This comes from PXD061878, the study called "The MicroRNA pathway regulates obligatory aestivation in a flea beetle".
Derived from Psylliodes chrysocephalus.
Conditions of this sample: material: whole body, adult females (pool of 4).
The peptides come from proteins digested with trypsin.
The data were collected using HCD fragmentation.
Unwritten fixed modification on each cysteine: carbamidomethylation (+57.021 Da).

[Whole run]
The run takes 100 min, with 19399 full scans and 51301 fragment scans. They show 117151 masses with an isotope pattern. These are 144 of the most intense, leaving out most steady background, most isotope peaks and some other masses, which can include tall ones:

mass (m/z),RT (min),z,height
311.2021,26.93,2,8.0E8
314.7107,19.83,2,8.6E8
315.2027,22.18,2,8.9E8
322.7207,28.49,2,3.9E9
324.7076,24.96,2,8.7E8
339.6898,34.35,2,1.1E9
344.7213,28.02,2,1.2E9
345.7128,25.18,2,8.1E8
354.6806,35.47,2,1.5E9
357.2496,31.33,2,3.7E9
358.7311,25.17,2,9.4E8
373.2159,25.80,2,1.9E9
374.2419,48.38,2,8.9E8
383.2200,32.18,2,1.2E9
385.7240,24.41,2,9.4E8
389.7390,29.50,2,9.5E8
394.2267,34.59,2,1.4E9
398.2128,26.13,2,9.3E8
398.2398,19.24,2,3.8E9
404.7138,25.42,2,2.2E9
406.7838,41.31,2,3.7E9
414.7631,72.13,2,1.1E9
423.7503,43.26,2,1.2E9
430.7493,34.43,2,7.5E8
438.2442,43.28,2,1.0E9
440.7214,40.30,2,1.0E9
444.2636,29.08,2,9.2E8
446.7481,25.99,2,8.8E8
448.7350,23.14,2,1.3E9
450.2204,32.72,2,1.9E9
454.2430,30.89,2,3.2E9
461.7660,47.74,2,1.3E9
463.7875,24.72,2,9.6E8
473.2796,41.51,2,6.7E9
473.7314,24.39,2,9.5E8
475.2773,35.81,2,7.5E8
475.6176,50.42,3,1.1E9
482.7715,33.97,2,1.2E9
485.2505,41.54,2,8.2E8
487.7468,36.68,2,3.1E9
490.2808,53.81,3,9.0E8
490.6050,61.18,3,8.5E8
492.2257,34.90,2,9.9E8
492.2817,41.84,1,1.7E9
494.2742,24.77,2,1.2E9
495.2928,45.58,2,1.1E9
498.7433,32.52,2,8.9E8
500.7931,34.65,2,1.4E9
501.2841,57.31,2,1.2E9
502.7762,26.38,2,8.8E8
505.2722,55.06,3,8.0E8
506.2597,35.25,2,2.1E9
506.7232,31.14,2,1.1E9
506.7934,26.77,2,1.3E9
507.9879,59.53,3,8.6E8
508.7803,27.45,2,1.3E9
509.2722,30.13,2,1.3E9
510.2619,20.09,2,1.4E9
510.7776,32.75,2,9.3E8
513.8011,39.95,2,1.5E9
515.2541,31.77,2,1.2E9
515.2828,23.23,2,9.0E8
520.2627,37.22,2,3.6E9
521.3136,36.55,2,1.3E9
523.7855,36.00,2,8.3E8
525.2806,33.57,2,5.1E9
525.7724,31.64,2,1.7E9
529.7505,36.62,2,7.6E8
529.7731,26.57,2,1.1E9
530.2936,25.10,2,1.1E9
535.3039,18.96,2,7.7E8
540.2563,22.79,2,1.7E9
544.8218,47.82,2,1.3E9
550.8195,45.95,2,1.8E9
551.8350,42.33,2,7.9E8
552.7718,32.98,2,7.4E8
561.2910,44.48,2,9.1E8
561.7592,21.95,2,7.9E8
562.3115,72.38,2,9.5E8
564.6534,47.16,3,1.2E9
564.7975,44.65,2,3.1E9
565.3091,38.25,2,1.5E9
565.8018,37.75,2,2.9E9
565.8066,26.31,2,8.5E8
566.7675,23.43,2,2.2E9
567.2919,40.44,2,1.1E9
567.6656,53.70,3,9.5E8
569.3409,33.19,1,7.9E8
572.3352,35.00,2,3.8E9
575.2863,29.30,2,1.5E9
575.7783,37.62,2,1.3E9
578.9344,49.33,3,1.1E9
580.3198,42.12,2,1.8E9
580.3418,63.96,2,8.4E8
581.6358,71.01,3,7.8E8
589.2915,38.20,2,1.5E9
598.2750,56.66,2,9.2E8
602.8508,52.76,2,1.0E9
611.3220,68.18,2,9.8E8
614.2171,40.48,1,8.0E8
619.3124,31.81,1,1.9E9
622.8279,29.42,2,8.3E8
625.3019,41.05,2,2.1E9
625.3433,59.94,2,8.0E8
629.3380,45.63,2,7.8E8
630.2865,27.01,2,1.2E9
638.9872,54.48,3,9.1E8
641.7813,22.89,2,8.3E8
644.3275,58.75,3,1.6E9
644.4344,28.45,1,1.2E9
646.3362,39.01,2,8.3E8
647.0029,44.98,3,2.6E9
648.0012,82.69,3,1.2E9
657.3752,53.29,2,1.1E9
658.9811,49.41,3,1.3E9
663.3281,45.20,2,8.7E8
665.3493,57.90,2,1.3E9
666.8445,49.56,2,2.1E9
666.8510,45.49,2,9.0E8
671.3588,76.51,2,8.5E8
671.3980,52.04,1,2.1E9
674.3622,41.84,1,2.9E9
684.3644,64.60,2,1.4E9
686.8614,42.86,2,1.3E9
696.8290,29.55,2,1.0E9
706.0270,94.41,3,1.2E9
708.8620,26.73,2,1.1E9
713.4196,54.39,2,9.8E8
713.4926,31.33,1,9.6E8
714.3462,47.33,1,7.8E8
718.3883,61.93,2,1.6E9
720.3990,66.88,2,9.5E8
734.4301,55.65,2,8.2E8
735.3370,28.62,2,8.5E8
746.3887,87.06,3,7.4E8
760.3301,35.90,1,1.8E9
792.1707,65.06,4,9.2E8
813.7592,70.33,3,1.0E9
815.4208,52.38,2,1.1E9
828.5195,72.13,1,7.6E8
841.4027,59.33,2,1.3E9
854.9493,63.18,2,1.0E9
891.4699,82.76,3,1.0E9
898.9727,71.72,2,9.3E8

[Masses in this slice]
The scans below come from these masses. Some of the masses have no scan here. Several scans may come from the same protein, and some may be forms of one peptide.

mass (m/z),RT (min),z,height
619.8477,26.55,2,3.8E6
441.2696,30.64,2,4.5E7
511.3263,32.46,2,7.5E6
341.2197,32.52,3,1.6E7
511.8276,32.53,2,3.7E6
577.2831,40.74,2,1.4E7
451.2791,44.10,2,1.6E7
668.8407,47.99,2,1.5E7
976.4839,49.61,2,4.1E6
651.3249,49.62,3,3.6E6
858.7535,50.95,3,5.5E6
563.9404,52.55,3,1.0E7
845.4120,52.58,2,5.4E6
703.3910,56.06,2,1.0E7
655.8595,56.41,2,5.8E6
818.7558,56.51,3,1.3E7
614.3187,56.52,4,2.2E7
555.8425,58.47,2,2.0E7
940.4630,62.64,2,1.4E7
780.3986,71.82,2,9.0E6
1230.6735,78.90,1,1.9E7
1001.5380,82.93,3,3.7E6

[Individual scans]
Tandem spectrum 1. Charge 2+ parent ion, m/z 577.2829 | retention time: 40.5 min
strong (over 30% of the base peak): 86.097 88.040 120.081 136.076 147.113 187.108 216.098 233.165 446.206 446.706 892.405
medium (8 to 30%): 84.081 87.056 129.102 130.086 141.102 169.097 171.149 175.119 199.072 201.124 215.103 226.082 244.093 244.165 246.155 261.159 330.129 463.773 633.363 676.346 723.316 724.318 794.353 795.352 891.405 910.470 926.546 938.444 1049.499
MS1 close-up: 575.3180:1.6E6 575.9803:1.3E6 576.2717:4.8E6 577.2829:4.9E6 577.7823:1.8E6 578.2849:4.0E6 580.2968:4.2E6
ID: NENYMELIK (prob. 90%)
Matched peaks:
K-NH3 immonium: 84.081
L/I immonium: 86.097
a1: 87.056
y1-H2O: 129.102
y1-NH3: 130.086
Y immonium: 136.076
y1: 147.113
a2: 216.098
b2-H2O: 226.082
b2: 244.093
y5: 633.363
y7: 910.470

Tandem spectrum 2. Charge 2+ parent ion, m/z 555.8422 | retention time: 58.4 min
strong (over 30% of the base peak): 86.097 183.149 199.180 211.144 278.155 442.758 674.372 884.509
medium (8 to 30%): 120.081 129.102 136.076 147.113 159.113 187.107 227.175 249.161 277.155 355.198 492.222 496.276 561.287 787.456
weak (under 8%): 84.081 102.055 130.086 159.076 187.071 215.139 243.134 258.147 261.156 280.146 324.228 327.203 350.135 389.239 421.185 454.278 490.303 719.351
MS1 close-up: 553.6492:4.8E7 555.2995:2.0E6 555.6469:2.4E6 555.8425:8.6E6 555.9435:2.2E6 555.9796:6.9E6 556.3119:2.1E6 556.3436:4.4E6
ID: IIPIIGDIEK (prob. 99%)
Matched peaks:
K-NH3 immonium: 84.081
L/I immonium: 86.097
E immonium: 102.055
y1-H2O: 129.102
y1-NH3: 130.086
y1: 147.113
int(IP-CO): 183.149
a2: 199.180
int(IP): 211.144
int(IE-CO): 215.139
b2: 227.175
int(IE): 243.134
y2-H2O: 258.147
b3: 324.228
y3: 389.239
y8^2: 442.758
int(PIIGD): 496.276
y5: 561.287
y6: 674.372
y7: 787.456
y8: 884.509

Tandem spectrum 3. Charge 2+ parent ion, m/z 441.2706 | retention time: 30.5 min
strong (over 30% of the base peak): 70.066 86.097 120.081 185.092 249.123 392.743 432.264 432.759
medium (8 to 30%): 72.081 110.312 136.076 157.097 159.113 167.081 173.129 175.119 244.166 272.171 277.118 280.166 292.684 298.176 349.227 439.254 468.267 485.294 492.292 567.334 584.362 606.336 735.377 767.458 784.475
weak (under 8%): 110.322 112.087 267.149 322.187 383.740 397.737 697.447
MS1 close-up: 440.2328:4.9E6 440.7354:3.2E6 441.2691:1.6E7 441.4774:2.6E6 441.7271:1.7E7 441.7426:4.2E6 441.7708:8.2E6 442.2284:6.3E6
ID: GVPSRLPR (prob. 85%)
Matched peaks:
P immonium: 70.066
V immonium: 72.081
L/I immonium: 86.097
R-NH3 immonium: 112.087
b2: 157.097
y1: 175.119
y2: 272.171
parent-H2O^2: 432.264
parent-NH3^2: 432.759

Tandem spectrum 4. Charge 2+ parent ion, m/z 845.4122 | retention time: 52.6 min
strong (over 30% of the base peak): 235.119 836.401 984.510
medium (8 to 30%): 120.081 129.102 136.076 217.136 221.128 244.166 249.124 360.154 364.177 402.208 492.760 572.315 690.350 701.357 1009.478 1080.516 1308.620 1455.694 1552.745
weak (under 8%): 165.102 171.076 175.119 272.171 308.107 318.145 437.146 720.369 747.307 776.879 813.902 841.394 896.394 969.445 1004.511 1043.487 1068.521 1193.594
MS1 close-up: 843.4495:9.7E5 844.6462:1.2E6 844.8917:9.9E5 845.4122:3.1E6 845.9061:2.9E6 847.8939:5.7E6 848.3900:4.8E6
ID: HPFDLALCETSFPR (prob. 90%)
Matched peaks:
F immonium: 120.081
y1: 175.119
b2: 235.119
y2: 272.171
int(PFD): 360.154
b3-H2O: 364.177
y13^2: 776.879
parent-H2O^2: 836.401
y7: 896.394
y8: 1009.478
y9: 1080.516
y10: 1193.594
y11: 1308.620
y12: 1455.694
y13: 1552.745

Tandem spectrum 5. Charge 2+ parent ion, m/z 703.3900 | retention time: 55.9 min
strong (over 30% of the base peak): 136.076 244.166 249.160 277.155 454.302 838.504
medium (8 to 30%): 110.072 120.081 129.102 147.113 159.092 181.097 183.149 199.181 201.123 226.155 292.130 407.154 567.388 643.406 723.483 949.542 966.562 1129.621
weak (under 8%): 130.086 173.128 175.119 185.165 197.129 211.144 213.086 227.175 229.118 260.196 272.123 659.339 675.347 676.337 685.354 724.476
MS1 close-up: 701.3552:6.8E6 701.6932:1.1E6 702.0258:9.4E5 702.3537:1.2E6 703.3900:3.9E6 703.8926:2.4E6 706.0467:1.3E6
ID: not identified

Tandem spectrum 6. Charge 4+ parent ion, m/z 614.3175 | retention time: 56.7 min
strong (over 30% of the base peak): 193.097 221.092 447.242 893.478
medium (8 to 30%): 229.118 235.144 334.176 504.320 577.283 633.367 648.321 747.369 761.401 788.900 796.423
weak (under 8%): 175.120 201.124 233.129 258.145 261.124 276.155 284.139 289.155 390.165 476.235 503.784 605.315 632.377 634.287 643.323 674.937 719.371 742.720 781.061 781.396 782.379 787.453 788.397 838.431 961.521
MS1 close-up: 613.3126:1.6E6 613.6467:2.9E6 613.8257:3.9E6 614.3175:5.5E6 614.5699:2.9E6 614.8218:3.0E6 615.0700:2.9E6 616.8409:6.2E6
ID: LDVSLHDNSKPWTSLLATAEEK (prob. 90%)
Matched peaks:
a2: 201.124
b2: 229.118
y2-H2O: 258.145
y2: 276.155
y4: 476.235
y5: 577.283
y6: 648.321
y20^3: 742.720
b13^2: 747.369
y7: 761.401
y21^3: 781.061
y21^3 isotope: 781.396
b14-NH3^2: 782.379
b15-H2O^2: 838.431
y9: 961.521

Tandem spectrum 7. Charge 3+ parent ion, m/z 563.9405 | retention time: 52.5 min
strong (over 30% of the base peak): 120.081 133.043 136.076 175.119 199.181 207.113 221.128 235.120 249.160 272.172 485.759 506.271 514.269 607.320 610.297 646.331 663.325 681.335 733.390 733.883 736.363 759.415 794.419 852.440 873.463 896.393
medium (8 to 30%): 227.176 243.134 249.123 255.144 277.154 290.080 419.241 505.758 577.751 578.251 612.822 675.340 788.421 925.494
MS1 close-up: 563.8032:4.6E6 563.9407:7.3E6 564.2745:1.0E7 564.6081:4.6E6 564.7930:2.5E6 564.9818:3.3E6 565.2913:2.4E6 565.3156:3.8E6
Same neutral mass as scan 4, at another charge and at about the same time. The peaks in common include that scan's b2, y1, y2 and y7.
ID: HPFDLALCETSFPR (prob. 99%)
Matched peaks:
F immonium: 120.081
C(cam) immonium: 133.043
y1: 175.119
b2: 235.120
y2-NH3: 255.144
y2: 272.172
int(CE): 290.080
y3: 419.241
y4: 506.271
y5: 607.320
b5: 610.297
b6-H2O: 663.325
b6: 681.335
y6: 736.363
b7: 794.419
y7: 896.393

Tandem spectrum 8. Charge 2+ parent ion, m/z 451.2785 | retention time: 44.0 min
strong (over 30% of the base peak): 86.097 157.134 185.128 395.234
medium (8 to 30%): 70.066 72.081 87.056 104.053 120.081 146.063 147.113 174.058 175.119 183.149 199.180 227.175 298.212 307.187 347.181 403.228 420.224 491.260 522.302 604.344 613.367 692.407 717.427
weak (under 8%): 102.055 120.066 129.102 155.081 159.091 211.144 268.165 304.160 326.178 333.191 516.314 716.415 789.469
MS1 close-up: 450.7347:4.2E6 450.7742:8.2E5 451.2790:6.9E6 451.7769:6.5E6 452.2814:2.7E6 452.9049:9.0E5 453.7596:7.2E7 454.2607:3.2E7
ID: ALIIASWK (prob. 99%)
Matched peaks:
L/I immonium: 86.097
y1-H2O: 129.102
y1: 147.113
a2: 157.134
W immonium: 159.091
b2: 185.128
int(LI-CO): 199.180
int(LI): 227.175
b3: 298.212
y2: 333.191
y3: 420.224
y4: 491.260
y5: 604.344
y6: 717.427

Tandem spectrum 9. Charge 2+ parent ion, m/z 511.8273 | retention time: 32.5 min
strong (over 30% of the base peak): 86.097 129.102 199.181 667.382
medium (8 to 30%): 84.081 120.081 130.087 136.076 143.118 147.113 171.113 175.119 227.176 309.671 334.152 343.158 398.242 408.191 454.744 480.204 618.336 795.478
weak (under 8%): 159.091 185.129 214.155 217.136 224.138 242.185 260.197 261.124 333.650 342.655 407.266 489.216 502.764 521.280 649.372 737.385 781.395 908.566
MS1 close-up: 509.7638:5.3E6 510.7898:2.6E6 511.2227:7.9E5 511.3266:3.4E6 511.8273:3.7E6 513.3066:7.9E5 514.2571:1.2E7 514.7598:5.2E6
ID: IIKPYFLK isolated at M+1 (prob. 99%)
Matched peaks:
K-NH3 immonium: 84.081
L/I immonium: 86.097
F immonium: 120.081
y1-H2O: 129.102
y1-NH3: 130.087
Y immonium: 136.076
y1: 147.113
a2: 199.181
b2: 227.176
y2-H2O: 242.185
y2: 260.197
int(PY): 261.124
y6^2: 398.242
y3: 407.266
int(PYF): 408.191
int(PYFL): 521.280
y5: 667.382
y6: 795.478
y7: 908.566

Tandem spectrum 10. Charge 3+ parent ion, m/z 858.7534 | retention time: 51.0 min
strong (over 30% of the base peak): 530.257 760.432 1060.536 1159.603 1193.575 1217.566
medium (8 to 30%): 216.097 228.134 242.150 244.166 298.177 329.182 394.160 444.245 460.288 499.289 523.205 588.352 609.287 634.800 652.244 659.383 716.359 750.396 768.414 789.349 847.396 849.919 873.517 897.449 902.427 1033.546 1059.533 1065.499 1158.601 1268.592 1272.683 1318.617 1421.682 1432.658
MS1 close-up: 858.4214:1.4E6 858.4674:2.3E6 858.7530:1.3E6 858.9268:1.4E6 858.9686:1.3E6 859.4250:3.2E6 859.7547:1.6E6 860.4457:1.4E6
ID: IHTAMTLEQQDICCLTAQSVVR (prob. 99%)
Matched peaks:
y4: 460.288
y5: 588.352
b11^2: 634.800
y6: 659.383
b7-H2O: 750.396
y7: 760.432
b7: 768.414
y8: 873.517
b8: 897.449
y9: 1033.546
y10: 1193.575
b11: 1268.592
y12: 1421.682

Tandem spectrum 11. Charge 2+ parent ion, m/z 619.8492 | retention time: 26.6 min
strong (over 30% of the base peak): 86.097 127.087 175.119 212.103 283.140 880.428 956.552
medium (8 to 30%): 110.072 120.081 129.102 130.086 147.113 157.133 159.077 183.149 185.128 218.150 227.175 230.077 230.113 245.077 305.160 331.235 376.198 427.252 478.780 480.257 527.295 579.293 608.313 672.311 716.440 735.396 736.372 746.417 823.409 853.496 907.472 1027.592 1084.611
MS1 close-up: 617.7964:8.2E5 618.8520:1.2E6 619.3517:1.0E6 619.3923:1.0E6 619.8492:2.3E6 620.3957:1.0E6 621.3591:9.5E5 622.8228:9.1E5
ID: ALGEHAVVELAK isolated at M+2 (prob. 60%)
Matched peaks:
L/I immonium: 86.097
H immonium: 110.072
y1-H2O: 129.102
y1-NH3: 130.086
y1: 147.113
a2: 157.133
b2: 185.128
y2: 218.150
y3: 331.235
b6: 579.293

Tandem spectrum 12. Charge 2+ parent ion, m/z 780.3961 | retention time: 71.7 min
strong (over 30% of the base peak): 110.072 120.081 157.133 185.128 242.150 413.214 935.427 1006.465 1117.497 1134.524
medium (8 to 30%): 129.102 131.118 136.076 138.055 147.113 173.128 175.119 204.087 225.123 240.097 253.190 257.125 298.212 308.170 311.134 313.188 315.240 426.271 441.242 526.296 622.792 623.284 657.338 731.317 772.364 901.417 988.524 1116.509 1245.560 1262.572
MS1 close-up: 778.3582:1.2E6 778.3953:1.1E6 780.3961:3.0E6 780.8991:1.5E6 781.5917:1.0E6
ID: no peptide assigned

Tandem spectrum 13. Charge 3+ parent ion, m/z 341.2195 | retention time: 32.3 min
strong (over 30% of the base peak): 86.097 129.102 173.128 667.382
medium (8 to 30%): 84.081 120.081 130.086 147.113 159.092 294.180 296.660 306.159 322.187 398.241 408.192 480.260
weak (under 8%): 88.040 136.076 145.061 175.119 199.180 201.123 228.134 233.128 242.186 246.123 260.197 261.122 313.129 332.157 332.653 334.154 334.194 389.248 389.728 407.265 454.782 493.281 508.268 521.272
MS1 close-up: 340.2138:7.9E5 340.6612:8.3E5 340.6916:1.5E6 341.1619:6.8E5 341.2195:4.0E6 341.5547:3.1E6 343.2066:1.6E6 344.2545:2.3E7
ID: IIKPYFLK (prob. 99%)
Matched peaks:
K-NH3 immonium: 84.081
L/I immonium: 86.097
F immonium: 120.081
y1-H2O: 129.102
y1-NH3: 130.086
Y immonium: 136.076
y1: 147.113
a2: 199.180
y2-H2O: 242.186
y2: 260.197
y5^2: 334.194
y6-NH3^2: 389.728
y6^2: 398.241
y3: 407.265
int(PYF): 408.192
y7^2: 454.782
int(PYFL): 521.272
y5: 667.382

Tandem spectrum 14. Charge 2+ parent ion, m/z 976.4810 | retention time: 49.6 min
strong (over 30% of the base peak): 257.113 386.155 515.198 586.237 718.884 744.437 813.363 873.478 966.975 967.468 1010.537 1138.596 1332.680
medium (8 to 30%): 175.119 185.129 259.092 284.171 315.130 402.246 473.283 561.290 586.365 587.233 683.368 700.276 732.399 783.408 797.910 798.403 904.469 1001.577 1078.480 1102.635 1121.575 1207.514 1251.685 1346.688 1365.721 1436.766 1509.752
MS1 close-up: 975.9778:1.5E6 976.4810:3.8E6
ID: LAEEYDETTLQYLVHK (prob. 90%)
Matched peaks:
b2: 185.129
y2: 284.171
parent-H2O^2: 967.468
y8: 1001.577
y9: 1102.635
y11: 1346.688
y12: 1509.752

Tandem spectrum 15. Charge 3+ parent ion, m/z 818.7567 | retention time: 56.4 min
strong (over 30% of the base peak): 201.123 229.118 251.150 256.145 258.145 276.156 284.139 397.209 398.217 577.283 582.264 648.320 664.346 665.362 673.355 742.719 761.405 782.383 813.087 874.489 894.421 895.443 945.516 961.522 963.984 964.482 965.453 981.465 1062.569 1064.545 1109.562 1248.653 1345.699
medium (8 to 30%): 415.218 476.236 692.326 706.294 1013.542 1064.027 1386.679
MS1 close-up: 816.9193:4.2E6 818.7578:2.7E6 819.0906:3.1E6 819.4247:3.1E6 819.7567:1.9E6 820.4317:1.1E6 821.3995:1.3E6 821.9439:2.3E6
Same neutral mass as scan 6, in a different charge state and at about the same time. Shared peaks include that scan's b2, y2, y4, y5, y6, y7, y9 and y20^3.
ID: LDVSLHDNSKPWTSLLATAEEK (prob. 99%)
Matched peaks:
a2: 201.123
b2: 229.118
int(LH): 251.150
int(PW-CO): 256.145
y2-H2O: 258.145
y2: 276.156
int(PW): 284.139
b4-H2O: 397.209
b4: 415.218
y4: 476.236
y5: 577.283
y6: 648.320
y12-H2O^2: 664.346
b6: 665.362
y12^2: 673.355
y20^3: 742.719
y7: 761.405
b14-NH3^2: 782.383
parent-NH3^3: 813.087
y8: 874.489
y9: 961.522
y17^2: 963.984
y17^2 isotope: 964.482
b9: 981.465
y10: 1062.569
b10: 1109.562
y11: 1248.653
y12: 1345.699

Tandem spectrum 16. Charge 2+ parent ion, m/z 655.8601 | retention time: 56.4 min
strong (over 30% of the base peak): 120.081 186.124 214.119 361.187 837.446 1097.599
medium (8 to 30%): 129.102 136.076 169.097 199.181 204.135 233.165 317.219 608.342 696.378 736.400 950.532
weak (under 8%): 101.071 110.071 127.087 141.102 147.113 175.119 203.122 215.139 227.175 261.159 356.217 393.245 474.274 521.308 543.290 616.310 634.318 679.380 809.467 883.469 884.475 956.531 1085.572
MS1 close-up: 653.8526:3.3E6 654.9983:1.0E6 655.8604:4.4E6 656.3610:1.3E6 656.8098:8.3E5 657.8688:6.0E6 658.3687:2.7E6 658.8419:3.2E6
ID: NVFITGASGFLGK (prob. 99%)
Matched peaks:
F immonium: 120.081
y1-H2O: 129.102
y1: 147.113
a2: 186.124
y2: 204.135
b2: 214.119
int(IT): 215.139
int(FI-CO): 233.165
int(FI): 261.159
y3: 317.219
b3: 361.187
b4: 474.274
y5: 521.308
y6: 608.342
y7: 679.380
y8: 736.400
y9: 837.446
y10: 950.532
y11: 1097.599

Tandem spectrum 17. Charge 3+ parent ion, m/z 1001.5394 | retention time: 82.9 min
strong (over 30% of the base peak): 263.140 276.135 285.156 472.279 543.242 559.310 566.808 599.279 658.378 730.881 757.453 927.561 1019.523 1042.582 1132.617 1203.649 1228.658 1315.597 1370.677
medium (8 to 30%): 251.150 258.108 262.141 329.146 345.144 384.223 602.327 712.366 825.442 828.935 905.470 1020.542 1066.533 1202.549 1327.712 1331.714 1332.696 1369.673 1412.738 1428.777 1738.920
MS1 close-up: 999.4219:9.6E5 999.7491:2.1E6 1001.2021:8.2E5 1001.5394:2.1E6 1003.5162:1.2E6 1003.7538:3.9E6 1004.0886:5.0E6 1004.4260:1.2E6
ID: HILGLEGNANIAQELTVWDGIVVSPLDK isolated at M+1 (prob. 99%)
Matched peaks:
b2: 251.150
int(QE): 258.108
y2: 262.141
int(AQE): 329.146
y4: 472.279
y5: 559.310
b11^2: 566.808
b12^2: 602.327
y6: 658.378
b14^2: 730.881
y7: 757.453
b16-H2O^2: 828.935
b9: 905.470
y9: 927.561
b10: 1019.523
y10: 1042.582
b20^2: 1066.533
b11: 1132.617
b12: 1203.649
y11: 1228.658
y12: 1327.712
b13: 1331.714
y13: 1428.777

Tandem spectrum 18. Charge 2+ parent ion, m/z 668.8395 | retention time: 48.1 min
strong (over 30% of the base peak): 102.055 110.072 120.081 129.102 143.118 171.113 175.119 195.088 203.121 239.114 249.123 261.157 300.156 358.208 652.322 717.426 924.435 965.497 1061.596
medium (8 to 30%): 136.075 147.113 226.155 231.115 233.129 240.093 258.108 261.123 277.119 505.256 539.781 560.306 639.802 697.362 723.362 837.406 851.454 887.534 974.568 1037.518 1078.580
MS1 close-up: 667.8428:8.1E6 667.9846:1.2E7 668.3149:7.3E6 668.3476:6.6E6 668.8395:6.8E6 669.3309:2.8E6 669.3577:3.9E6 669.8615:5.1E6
ID: GIEISNAFACVR (prob. 99%)
Matched peaks:
E immonium: 102.055
F immonium: 120.081
a2: 143.118
b2: 171.113
y1: 175.119
b3: 300.156
y4: 505.256
y5: 652.322
y6: 723.362
y7: 837.406
y8: 924.435
y9: 1037.518
Probably co-isolated: EFSSGISQLTLR, 2+, precursor 669.36. Ions: b2 277.119, y6 717.426, y8 887.534, y9 974.568, y10 1061.596

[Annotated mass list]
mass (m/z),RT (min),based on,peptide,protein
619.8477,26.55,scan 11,ALGEHAVVELAK isolated at M+2 (uncertain),"a variant or close relative of Fatty acyl-CoA reductase (A0A9P0D8W1), if the peptide is right"
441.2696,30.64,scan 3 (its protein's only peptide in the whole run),GVPSRLPR,Fibrinogen C-terminal domain-containing protein (A0A9P0CR65) (rests on one peptide)
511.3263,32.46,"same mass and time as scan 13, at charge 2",IIKPYFLK,Receptor expression-enhancing protein (A0A9P0CWZ5)
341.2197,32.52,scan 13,IIKPYFLK,Receptor expression-enhancing protein (A0A9P0CWZ5)
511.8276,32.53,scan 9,IIKPYFLK isolated at M+1,Receptor expression-enhancing protein (A0A9P0CWZ5)
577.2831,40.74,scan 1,NENYMELIK,Fatty acyl-CoA reductase (A0A9P0D8W1)
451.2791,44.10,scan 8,ALIIASWK,Fatty acyl-CoA reductase (A0A9P0D8W1)
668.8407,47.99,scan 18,GIEISNAFACVR,DZF domain-containing protein (A0A9P0G872)
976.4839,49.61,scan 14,LAEEYDETTLQYLVHK,Fatty acyl-CoA reductase (A0A9P0D8W1)
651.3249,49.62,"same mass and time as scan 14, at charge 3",LAEEYDETTLQYLVHK,Fatty acyl-CoA reductase (A0A9P0D8W1)
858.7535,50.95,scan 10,IHTAMTLEQQDICCLTAQSVVR,DZF domain-containing protein (A0A9P0G872)
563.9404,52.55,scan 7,HPFDLALCETSFPR,DZF domain-containing protein (A0A9P0G872)
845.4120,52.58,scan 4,HPFDLALCETSFPR,DZF domain-containing protein (A0A9P0G872)
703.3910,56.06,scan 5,unknown,-
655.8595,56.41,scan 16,NVFITGASGFLGK,a variant or close relative of Fatty acyl-CoA reductase (A0A9P0D8W1)
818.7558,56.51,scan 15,LDVSLHDNSKPWTSLLATAEEK,Receptor expression-enhancing protein (A0A9P0CWZ5)
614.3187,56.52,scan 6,LDVSLHDNSKPWTSLLATAEEK,Receptor expression-enhancing protein (A0A9P0CWZ5)
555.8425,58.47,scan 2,IIPIIGDIEK,Fatty acyl-CoA reductase (A0A9P0D8W1)
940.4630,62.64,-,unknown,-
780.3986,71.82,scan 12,unknown,-
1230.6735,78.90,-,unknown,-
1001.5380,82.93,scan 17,HILGLEGNANIAQELTVWDGIVVSPLDK isolated at M+1,DZF domain-containing protein (A0A9P0G872)

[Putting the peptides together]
- Scans 1, 2, 8, 14 and 16: 5 peptides of Fatty acyl-CoA reductase (PSYICH_LOCUS14378, A0A9P0D8W1) or of its close relatives. Scan 11 may belong here too.
- Scans 4, 7, 10, 17 and 18: 4 peptides of DZF domain-containing protein (PSYICH_LOCUS2487, A0A9P0G872). These scans cover residues 31-44, 171-182, 306-327 and 336-363 of its 394 residues.
- Scans 6, 9, 13 and 15: 2 peptides of Receptor expression-enhancing protein (PSYICH_LOCUS10607, A0A9P0CWZ5). These scans cover residues 53-74 and 185-192 of its 216 residues.